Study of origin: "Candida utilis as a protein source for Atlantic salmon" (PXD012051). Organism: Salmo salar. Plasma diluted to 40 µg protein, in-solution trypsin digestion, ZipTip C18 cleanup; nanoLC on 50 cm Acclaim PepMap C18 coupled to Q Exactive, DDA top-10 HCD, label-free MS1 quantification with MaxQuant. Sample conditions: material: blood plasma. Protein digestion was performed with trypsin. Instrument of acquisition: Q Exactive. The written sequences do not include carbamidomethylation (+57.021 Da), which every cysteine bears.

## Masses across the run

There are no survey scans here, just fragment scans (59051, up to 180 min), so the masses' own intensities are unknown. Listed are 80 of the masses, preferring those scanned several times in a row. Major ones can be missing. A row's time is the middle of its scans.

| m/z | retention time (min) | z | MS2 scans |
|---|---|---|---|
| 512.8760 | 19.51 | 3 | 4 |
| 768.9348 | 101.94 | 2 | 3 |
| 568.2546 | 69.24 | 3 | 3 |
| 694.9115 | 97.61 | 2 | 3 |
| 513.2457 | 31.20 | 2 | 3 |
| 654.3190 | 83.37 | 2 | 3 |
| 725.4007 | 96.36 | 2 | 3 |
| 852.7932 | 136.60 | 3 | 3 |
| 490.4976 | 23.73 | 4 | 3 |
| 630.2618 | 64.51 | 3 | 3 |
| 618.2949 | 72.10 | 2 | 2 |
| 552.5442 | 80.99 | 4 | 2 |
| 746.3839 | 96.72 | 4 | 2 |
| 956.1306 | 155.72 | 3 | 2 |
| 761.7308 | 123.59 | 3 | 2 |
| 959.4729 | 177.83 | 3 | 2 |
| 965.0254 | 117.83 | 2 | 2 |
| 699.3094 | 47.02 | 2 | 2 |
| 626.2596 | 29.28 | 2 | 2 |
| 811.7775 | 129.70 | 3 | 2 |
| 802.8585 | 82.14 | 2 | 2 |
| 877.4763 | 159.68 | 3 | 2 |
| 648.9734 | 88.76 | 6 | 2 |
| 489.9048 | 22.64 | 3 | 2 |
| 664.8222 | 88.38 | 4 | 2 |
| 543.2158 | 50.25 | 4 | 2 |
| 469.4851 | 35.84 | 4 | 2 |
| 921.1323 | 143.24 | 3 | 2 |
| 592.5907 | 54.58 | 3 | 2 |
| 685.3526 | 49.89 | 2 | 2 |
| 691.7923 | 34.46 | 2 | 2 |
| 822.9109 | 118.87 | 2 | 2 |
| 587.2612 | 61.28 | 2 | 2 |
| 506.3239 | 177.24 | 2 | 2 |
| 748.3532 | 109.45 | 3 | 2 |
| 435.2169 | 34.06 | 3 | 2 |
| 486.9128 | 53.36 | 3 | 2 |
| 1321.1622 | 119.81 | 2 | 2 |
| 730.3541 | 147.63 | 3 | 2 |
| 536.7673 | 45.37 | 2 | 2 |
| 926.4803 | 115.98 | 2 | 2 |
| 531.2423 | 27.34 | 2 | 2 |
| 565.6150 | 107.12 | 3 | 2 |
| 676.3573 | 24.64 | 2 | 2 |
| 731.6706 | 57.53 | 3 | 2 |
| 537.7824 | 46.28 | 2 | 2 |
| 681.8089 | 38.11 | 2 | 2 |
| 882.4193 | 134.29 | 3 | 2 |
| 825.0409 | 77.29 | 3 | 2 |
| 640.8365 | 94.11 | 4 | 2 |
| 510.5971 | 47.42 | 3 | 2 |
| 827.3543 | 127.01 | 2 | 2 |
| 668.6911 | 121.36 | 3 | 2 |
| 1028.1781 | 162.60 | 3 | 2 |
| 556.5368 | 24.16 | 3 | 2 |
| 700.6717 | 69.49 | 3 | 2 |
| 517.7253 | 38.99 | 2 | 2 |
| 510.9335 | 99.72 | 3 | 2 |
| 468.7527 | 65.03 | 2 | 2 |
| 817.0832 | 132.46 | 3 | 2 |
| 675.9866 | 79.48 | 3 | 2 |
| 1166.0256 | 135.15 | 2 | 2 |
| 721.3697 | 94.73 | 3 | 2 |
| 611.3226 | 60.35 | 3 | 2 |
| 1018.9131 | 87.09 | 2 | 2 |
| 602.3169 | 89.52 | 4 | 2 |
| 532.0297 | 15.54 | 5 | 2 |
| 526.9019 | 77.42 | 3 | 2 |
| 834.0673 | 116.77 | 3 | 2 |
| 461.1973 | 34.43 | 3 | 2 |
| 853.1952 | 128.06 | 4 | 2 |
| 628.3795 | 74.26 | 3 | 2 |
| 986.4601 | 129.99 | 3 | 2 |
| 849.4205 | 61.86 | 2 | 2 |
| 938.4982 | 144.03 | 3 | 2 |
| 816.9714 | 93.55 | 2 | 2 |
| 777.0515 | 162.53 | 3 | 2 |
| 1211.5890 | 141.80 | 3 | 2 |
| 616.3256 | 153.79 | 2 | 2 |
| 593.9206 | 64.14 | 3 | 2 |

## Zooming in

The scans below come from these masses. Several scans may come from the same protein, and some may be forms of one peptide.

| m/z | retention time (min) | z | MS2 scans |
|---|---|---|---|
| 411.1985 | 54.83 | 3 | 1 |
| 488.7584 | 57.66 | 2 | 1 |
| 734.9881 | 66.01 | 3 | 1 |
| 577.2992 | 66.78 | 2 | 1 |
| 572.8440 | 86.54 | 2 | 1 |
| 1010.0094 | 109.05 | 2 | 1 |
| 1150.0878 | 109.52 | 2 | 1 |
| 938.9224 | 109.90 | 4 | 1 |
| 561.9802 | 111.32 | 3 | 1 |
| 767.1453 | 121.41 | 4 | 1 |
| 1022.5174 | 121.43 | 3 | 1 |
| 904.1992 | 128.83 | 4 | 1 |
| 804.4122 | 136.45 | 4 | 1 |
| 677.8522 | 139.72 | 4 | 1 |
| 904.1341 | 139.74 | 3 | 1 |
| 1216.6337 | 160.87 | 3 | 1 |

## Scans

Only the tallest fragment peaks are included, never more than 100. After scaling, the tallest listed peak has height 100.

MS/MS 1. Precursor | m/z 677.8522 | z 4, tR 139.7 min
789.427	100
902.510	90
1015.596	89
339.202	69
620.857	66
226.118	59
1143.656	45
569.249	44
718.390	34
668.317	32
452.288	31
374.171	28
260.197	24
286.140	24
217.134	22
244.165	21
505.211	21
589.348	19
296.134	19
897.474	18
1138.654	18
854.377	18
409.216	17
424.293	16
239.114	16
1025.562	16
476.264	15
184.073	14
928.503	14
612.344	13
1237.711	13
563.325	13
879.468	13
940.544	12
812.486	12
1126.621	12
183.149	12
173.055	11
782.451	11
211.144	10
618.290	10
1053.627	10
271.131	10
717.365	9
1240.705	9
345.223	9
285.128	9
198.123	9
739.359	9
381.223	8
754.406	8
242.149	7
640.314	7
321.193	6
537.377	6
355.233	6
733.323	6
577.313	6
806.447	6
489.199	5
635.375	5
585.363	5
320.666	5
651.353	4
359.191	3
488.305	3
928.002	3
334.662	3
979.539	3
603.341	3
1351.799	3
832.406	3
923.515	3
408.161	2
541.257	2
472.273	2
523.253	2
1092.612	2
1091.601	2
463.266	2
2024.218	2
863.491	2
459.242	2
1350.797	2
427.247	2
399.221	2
Peak identities: {"239.114": "b2", "260.197": "y2", "285.128": "b5++", "286.140": "int VAD", "296.134": "b3", "334.662": "b6++", "374.171": "int PFE", "381.223": "a4", "408.161": "int FEM", "409.216": "b4", "488.305": "y4", "489.199": "int DPFE", "505.211": "int PFEM", "523.253": "int DFFI", "541.257": "a5", "569.249": "b5", "618.290": "int PFEMI", "635.375": "y5", "668.317": "b6", "717.365": "int PFEMIV", "739.359": "b7", "782.451": "y6", "854.377": "b8", "879.468": "y14++", "897.474": "y7", "928.002": "y15++", "1025.562": "y8", "1138.654": "y9", "1237.711": "y10", "1350.797": "y11", "1351.799": "y11 13C"}
Best hit: THGICVADPFEMIVLKDFFIDLK (99%)
From: a variant or close relative of Complement C3 (LOC106595495, A0A1S3QRL5)

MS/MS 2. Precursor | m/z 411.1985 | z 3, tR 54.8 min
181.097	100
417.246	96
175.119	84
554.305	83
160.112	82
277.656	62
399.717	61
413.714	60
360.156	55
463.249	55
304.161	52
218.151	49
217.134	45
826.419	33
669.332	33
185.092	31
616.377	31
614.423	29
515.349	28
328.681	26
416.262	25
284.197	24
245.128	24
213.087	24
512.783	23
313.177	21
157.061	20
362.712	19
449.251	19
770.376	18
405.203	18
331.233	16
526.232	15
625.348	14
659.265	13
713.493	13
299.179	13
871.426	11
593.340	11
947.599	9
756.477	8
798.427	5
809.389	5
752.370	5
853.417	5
Peak identities: no assignments
Best hit: unknown

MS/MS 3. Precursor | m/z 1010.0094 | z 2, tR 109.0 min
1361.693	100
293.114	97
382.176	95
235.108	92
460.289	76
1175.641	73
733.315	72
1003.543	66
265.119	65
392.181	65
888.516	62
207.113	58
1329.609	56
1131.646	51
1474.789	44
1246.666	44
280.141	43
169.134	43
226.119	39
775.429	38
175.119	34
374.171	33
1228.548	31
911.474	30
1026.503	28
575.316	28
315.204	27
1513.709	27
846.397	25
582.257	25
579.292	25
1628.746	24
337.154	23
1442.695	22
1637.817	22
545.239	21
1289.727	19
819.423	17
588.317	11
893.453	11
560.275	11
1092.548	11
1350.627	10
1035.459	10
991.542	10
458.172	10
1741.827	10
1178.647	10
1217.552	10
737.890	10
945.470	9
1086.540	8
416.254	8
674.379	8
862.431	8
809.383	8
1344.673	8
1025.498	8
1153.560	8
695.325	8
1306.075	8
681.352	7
Peak identities: {"175.119": "y1", "207.113": "a2", "235.108": "b2", "382.176": "b3", "392.181": "int YID", "460.289": "y4", "545.239": "b4", "575.316": "y5", "674.379": "y6", "681.352": "y12++", "737.890": "y13++", "775.429": "y7", "819.423": "y14++", "888.516": "y8", "1003.543": "y9", "1131.646": "y10", "1246.666": "y11", "1344.673": "y12-NH3", "1361.693": "y12", "1474.789": "y13"}
Best hit: SFFYIDDKDLTVDITAR (99%)
From: a variant or close relative of Complement C3 (LOC106595495, A0A1S3QRL5)

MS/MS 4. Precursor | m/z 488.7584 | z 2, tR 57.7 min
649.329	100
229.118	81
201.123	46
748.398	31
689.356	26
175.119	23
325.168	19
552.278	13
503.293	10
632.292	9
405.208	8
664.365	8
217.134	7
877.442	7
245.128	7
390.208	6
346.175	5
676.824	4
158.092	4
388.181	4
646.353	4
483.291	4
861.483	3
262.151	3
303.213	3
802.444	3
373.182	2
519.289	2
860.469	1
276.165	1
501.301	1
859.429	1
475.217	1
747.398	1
Peak identities: {"158.092": "y1-NH3", "175.119": "y1", "201.123": "a2", "217.134": "int PF-CO", "229.118": "b2", "245.128": "int PF", "325.168": "y5++", "346.175": "int PFT", "388.181": "y3-NH3", "405.208": "y3", "475.217": "int PFTE", "552.278": "y4", "649.329": "y5", "748.398": "y6", "859.429": "y7-H2O", "877.442": "y7"}
Best hit: VEVPFTER (95%)
From: Coagulation factor IX (f9a, A0A1S3STQ4)

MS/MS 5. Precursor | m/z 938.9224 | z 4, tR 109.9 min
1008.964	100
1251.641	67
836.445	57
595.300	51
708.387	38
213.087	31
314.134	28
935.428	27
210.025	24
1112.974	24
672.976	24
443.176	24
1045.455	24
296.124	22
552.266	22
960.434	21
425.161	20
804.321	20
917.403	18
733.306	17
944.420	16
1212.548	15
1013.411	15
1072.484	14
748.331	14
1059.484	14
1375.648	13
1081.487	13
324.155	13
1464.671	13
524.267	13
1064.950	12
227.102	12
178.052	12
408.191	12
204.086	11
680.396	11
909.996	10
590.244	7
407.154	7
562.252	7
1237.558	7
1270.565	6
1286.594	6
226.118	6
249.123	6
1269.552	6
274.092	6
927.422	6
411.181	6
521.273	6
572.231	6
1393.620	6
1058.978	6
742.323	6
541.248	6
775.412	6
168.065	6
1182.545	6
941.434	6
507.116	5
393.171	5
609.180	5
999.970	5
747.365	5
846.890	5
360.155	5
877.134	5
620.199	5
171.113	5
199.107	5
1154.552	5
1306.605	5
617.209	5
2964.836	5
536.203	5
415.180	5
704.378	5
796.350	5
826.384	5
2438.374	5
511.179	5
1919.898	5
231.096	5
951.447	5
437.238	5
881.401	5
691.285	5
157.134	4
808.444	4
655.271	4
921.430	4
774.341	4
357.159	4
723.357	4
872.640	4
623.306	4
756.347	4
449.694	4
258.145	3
Peak identities: no assignments
Best hit: unassigned

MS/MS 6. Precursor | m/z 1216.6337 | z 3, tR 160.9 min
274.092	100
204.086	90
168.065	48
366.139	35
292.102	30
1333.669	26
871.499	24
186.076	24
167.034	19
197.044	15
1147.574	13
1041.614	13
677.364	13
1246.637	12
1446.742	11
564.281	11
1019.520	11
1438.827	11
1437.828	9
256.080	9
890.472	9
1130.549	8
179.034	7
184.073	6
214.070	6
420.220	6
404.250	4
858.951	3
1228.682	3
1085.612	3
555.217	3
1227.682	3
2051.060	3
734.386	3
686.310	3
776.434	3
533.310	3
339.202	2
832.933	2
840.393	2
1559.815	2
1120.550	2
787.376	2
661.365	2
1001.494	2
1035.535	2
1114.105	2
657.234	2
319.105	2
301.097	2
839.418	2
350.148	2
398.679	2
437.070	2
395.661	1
Peak identities: {"301.097": "int CSA-H2O", "319.105": "int CSA", "404.250": "y4", "564.281": "y5", "677.364": "y6", "686.310": "b6-NH3", "776.434": "y7", "832.933": "b15-NH3++", "890.472": "y8", "1001.494": "y9-H2O", "1019.520": "y9", "1035.535": "b19-H2O++", "1130.549": "y10-NH3", "1147.574": "y10", "1246.637": "y11", "1333.669": "y12", "1446.742": "y13"}
Best hit: QSSTWLTAYVVKVFAMSSTLISVQENVLCSAVK picked at isotope +1 (90%)
From: a variant or close relative of Complement C3 (LOC106595495, A0A1S3QRL5)

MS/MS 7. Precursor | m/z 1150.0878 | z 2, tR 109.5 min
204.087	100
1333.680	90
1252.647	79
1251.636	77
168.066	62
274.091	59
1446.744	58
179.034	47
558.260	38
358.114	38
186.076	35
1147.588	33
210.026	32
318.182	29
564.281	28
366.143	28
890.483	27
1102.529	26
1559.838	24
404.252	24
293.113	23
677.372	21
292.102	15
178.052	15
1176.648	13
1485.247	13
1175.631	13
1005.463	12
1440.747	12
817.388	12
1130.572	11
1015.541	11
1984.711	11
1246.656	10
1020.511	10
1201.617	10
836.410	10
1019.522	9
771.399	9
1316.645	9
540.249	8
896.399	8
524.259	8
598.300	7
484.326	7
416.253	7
Peak identities: {"318.182": "b3", "404.252": "y4", "564.281": "y5", "677.372": "y6", "890.483": "y8", "1019.522": "y9", "1130.572": "y10-NH3", "1147.588": "y10", "1246.656": "y11", "1316.645": "y12-NH3", "1333.680": "y12", "1446.744": "y13", "1559.838": "y14"}
Best hit: VFAM(+15.99)SSTLISVQENVLCSAVK (99%)
From: a variant or close relative of Complement C3 (LOC106595495, A0A1S3QRL5)

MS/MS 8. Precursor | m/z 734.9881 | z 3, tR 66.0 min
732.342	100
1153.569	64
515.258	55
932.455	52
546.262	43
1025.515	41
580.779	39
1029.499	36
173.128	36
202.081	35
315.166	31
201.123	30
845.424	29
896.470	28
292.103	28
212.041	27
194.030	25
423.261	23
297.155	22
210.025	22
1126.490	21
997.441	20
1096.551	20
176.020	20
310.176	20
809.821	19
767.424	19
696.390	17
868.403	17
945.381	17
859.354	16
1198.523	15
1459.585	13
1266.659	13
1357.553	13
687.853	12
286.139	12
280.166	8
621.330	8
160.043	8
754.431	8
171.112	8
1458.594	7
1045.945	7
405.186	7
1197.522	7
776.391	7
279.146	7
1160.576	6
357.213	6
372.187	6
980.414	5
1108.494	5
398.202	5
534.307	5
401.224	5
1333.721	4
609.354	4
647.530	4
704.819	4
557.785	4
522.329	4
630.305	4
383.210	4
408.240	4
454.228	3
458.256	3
Peak identities: {"173.128": "a2", "201.123": "b2", "534.307": "y4", "809.821": "y13++", "859.354": "y14++", "868.403": "y7", "945.381": "y16++", "980.414": "y8-NH3", "997.441": "y8", "1126.490": "y9", "1197.522": "y10", "1357.553": "y11", "1458.594": "y12"}
Best hit: LSLGDVCTCAEESCSMQKK (99%)
From: a variant or close relative of Complement C3 (LOC106595495, A0A1S3QRL5)

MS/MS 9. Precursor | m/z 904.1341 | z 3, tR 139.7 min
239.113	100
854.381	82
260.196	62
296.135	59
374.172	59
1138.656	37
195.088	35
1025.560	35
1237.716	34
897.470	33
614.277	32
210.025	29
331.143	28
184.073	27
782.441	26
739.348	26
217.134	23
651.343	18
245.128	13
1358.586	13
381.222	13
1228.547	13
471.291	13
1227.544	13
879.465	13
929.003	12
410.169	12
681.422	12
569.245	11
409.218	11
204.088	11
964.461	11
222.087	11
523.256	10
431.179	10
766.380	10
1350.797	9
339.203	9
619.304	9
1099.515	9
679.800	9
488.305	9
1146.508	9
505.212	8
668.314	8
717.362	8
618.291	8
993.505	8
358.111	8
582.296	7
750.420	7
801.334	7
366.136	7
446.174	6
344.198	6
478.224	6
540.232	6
Peak identities: {"195.088": "int HG", "217.134": "int PF-CO", "239.113": "b2", "245.128": "int PF", "260.196": "y2", "296.135": "b3", "331.143": "int GIC", "344.198": "int MIV", "374.172": "int PFE", "381.222": "a4", "409.218": "b4", "410.169": "int DFF", "488.305": "y4", "505.212": "int PFEM", "523.256": "int DFFI", "569.245": "b5", "614.277": "b11++", "618.291": "int PFEMI", "668.314": "b6", "679.800": "b12++", "717.362": "int PFEMIV", "739.348": "b7", "782.441": "y6", "854.381": "b8", "897.470": "y7", "1025.560": "y8", "1138.656": "y9", "1227.544": "b11", "1228.547": "b11 13C", "1237.716": "y10", "1350.797": "y11", "1358.586": "b12"}
Best hit: THGICVADPFEMIVLKDFFIDLK picked at isotope +2 (99%)
From: a variant or close relative of Complement C3 (LOC106595495, A0A1S3QRL5)

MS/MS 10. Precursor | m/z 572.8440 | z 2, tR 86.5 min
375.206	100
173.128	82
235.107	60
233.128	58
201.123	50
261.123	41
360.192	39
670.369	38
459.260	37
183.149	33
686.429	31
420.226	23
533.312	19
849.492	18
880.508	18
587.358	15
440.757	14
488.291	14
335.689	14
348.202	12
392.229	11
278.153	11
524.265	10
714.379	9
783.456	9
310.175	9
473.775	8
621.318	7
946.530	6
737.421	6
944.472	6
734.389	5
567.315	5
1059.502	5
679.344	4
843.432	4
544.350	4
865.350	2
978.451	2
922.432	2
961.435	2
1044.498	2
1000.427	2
Peak identities: {"261.123": "y2-NH3", "278.153": "y2", "360.192": "int VPY", "375.206": "y3", "459.260": "b4", "473.775": "y8++", "488.291": "y4", "587.358": "y5", "686.429": "y6", "849.492": "y7"}
Best hit: VVPYVVIPMK (99%)
From: a variant or close relative of Complement C3 (LOC106595495, A0A1S3QRL5)
Apparently also in the isolation window: SIDLLDDTEFKEYK (3+), giving b2 201.123, y2 310.175, y4 567.315, y5 714.379, y7 944.472, y8 1059.502

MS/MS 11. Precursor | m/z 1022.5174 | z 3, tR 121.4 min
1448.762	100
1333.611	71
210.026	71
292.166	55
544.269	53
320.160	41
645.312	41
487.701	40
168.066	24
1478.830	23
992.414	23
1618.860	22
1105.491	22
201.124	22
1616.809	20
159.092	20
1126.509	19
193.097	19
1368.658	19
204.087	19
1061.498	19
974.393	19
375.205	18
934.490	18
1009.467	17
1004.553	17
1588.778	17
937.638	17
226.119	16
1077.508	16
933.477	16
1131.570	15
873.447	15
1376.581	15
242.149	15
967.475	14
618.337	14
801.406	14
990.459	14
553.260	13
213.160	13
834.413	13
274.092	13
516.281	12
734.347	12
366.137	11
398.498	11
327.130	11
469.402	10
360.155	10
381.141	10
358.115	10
Peak identities: {"487.701": "b9-H2O++", "516.281": "int PTGFI", "553.260": "b10++", "618.337": "y5", "834.413": "y7", "933.477": "y8", "974.393": "b9-H2O", "992.414": "b9", "1105.491": "b10", "1333.611": "b12", "1448.762": "y13", "1616.809": "b15", "1618.860": "y15"}
Best hit: NSERDATMSILDIGLPTGFIVDTDDLKK picked at isotope +1 (90%)
From: a variant or close relative of Complement C3 (LOC106595495, A0A1S3QRL5)

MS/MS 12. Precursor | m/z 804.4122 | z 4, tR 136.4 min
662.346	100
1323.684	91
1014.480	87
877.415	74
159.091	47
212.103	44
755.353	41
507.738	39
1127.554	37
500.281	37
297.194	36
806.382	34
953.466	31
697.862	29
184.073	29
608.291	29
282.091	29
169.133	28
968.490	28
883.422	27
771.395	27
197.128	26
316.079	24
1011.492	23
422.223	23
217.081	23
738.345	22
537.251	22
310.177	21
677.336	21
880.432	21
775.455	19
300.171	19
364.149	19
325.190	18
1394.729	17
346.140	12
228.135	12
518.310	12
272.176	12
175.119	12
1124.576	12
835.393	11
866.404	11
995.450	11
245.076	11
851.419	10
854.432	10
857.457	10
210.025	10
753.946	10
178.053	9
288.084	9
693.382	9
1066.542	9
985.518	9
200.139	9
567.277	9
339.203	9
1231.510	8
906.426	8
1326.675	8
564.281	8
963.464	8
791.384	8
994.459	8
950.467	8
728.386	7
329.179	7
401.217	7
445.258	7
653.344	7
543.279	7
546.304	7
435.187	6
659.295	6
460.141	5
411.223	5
Peak identities: {"159.091": "imm W", "169.133": "int PV-CO", "175.119": "y1", "197.128": "int PV", "200.139": "int LN-CO", "212.103": "int PGG", "217.081": "int SE", "228.135": "int LN", "272.176": "a2", "300.171": "b2", "325.190": "int PGGI", "329.179": "int TLN", "346.140": "int FSE-H2O", "364.149": "int FSE", "401.217": "b3", "435.187": "int SEFA", "445.258": "y4", "507.738": "y9++", "518.310": "int PVIHA", "546.304": "y5", "564.281": "y10++", "653.344": "y12-H2O++", "662.346": "y12++", "677.336": "y6", "697.862": "y13++", "771.395": "y14++", "806.382": "y7", "857.457": "b7", "877.415": "y8", "968.490": "b8-NH3", "985.518": "b8", "1014.480": "y9", "1066.542": "y20++", "1127.554": "y10", "1323.684": "y12", "1394.729": "y13"}
Best hit: WLTLNTQQPGGIFSEFAPVIHAEMTGNVR picked at isotope +1 (99%)
From: a variant or close relative of Complement C3 (LOC106595495, A0A1S3QRL5)

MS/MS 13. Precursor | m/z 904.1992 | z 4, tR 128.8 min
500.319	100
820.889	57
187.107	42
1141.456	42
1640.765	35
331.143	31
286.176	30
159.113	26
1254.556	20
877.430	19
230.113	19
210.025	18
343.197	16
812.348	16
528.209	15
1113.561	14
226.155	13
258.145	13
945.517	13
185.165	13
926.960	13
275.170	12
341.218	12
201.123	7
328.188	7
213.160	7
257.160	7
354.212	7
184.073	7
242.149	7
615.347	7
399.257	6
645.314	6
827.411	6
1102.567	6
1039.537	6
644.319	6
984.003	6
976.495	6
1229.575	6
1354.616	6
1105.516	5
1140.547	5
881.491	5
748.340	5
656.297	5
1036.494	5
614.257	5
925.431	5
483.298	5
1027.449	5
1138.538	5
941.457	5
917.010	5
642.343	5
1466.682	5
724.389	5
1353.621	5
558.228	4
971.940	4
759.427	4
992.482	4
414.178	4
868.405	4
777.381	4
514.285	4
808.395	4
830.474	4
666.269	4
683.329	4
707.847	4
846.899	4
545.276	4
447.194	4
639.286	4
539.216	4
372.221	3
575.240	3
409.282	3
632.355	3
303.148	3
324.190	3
Peak identities: {"159.113": "a2", "185.165": "int VL-CO", "187.107": "b2", "213.160": "int VL", "226.155": "int PK", "230.113": "int TQ", "242.149": "y4-NH3++", "257.160": "y2-H2O", "258.145": "y2-NH3", "275.170": "y2", "286.176": "b3", "328.188": "int VLD", "331.143": "int QAM", "341.218": "int QLV", "343.197": "int TQL", "354.212": "int PKQ", "399.257": "b4", "447.194": "int ANNF", "483.298": "y4-NH3", "500.319": "y4", "514.285": "b5", "528.209": "int PEWD", "615.347": "y5", "642.343": "b6", "707.847": "y11++", "820.889": "y13++", "827.411": "b8", "877.430": "y14++", "926.960": "y15++", "941.457": "b9", "976.495": "y8", "1113.561": "y9", "1640.765": "y13"}
Best hit: SVVLDQANNFQAMTQLVIPEWDHFVDDPKQK picked at isotope +1 (90%)
From: a variant or close relative of Complement C3 (LOC106595495, A0A1S3QRL5)

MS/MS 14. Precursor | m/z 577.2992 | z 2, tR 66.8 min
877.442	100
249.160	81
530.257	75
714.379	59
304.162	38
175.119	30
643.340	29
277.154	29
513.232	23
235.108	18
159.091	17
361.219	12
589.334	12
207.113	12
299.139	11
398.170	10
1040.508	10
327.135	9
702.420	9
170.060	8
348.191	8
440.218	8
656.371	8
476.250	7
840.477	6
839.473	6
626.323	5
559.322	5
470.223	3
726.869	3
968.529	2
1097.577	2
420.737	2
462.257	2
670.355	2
Peak identities: {"175.119": "y1", "207.113": "int YA-CO", "235.108": "int YA", "249.160": "a2", "277.154": "b2", "299.139": "int YY-CO", "304.162": "y2", "327.135": "int YY", "348.191": "int YAL", "398.170": "int YYA", "440.218": "b3", "513.232": "y4-NH3", "530.257": "y4", "643.340": "y5", "714.379": "y6", "877.442": "y7", "1040.508": "y8"}
Best hit: LYYALPEER (99%)
From: a variant or close relative of Complement C3 (LOC106595495, A0A1S3QRL5)

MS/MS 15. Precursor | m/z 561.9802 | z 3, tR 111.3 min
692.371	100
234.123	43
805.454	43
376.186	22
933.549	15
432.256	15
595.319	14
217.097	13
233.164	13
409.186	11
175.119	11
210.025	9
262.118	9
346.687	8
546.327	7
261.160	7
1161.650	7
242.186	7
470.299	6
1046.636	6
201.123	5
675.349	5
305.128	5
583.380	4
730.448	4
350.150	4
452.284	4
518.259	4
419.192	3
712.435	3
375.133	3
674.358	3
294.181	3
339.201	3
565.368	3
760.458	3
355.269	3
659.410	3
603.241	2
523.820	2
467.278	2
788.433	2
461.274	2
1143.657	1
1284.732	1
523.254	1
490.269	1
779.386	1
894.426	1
Peak identities: {"175.119": "y1", "233.164": "int FL-CO", "234.123": "a2", "242.186": "int LK", "261.160": "int FL", "262.118": "b2", "346.687": "y6++", "355.269": "int LKL", "376.186": "int FLD", "409.186": "b3", "419.192": "int PYSA", "432.256": "y4", "467.278": "y8++", "470.299": "int LDLK", "518.259": "int PYSAV", "523.254": "int FFLD", "523.820": "y9++", "595.319": "y5", "674.358": "y6-H2O", "675.349": "y6-NH3", "692.371": "y6", "788.433": "y7-NH3", "805.454": "y7", "933.549": "y8", "1046.636": "y9", "1143.657": "y10-H2O", "1161.650": "y10"}
Best hit: NFFLDLKLPYSAVR picked at isotope +1 (90%)
From: Complement C3 isoform X1 (LOC106564830, A0A1S3L7F1)

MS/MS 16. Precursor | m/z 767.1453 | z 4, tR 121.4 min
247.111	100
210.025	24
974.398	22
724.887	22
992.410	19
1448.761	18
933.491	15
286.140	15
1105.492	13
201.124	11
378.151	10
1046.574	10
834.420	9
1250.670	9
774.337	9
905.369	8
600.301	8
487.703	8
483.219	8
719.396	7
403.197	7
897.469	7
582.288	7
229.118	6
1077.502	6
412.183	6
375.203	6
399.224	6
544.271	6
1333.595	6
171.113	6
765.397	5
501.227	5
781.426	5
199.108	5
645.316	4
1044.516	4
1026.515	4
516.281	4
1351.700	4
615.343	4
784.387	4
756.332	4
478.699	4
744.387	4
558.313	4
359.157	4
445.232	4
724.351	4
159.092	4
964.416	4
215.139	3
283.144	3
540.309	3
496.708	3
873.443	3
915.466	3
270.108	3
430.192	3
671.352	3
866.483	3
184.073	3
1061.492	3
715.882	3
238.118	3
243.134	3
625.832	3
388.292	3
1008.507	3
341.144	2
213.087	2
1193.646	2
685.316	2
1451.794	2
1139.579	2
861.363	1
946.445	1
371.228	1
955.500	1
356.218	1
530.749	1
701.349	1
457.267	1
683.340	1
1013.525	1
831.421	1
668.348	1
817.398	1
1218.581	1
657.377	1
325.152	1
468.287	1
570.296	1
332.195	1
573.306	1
Peak identities: {"184.073": "b2-H2O", "286.140": "int DIG", "388.292": "y3", "399.224": "int LDIG", "403.197": "int PTGF", "487.703": "b9-H2O++", "496.708": "b9++", "516.281": "int PTGFI", "625.832": "y11++", "715.882": "y13-H2O++", "719.396": "y6", "724.887": "y13++", "756.332": "b7-H2O", "774.337": "b7", "781.426": "y14++", "817.398": "y7-NH3", "834.420": "y7", "866.483": "y16++", "905.369": "b8", "915.466": "y8-H2O", "933.491": "y8", "964.416": "a9", "974.398": "b9-H2O", "992.410": "b9", "1046.574": "y9", "1077.502": "a10", "1105.492": "b10", "1193.646": "y10", "1218.581": "b11", "1250.670": "y11", "1333.595": "b12", "1351.700": "y12", "1448.761": "y13"}
Best hit: NSERDATMSILDIGLPTGFIVDTDDLKK picked at isotope +1 (99%)
From: a variant or close relative of Complement C3 (LOC106595495, A0A1S3QRL5)

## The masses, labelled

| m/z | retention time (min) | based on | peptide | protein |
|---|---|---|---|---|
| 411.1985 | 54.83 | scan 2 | no label | - |
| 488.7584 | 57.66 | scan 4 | VEVPFTER | f9a |
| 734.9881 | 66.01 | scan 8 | LSLGDVCTCAEESCSMQKK | a variant or close relative of Complement C3 (A0A1S3QRL5) |
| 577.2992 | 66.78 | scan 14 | LYYALPEER | a variant or close relative of Complement C3 (A0A1S3QRL5) |
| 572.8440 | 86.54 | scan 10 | VVPYVVIPMK | a variant or close relative of Complement C3 (A0A1S3QRL5) |
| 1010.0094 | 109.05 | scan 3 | SFFYIDDKDLTVDITAR | a variant or close relative of Complement C3 (A0A1S3QRL5) |
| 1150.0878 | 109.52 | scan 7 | VFAM(+15.99)SSTLISVQENVLCSAVK | a variant or close relative of Complement C3 (A0A1S3QRL5) |
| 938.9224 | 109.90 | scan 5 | no label | - |
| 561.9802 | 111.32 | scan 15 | NFFLDLKLPYSAVR picked at isotope +1 | Complement C3 isoform X1 (A0A1S3L7F1) |
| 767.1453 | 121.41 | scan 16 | NSERDATMSILDIGLPTGFIVDTDDLKK picked at isotope +1 | a variant or close relative of Complement C3 (A0A1S3QRL5) |
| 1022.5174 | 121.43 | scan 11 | NSERDATMSILDIGLPTGFIVDTDDLKK picked at isotope +1 | a variant or close relative of Complement C3 (A0A1S3QRL5) |
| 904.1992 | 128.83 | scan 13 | SVVLDQANNFQAMTQLVIPEWDHFVDDPKQK picked at isotope +1 | a variant or close relative of Complement C3 (A0A1S3QRL5) |
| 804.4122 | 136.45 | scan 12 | WLTLNTQQPGGIFSEFAPVIHAEMTGNVR picked at isotope +1 | a variant or close relative of Complement C3 (A0A1S3QRL5) |
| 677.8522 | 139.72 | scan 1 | THGICVADPFEMIVLKDFFIDLK | a variant or close relative of Complement C3 (A0A1S3QRL5) |
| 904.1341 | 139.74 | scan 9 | THGICVADPFEMIVLKDFFIDLK picked at isotope +2 | a variant or close relative of Complement C3 (A0A1S3QRL5) |
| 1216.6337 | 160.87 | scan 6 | QSSTWLTAYVVKVFAMSSTLISVQENVLCSAVK picked at isotope +1 | a variant or close relative of Complement C3 (A0A1S3QRL5) |

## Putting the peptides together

- Scans 1, 3, 6, 7, 8, 9, 10, 11, 12, 13, 14 and 16: 10 peptides of Complement C3 (LOC106595495, A0A1S3QRL5) or of its close relatives.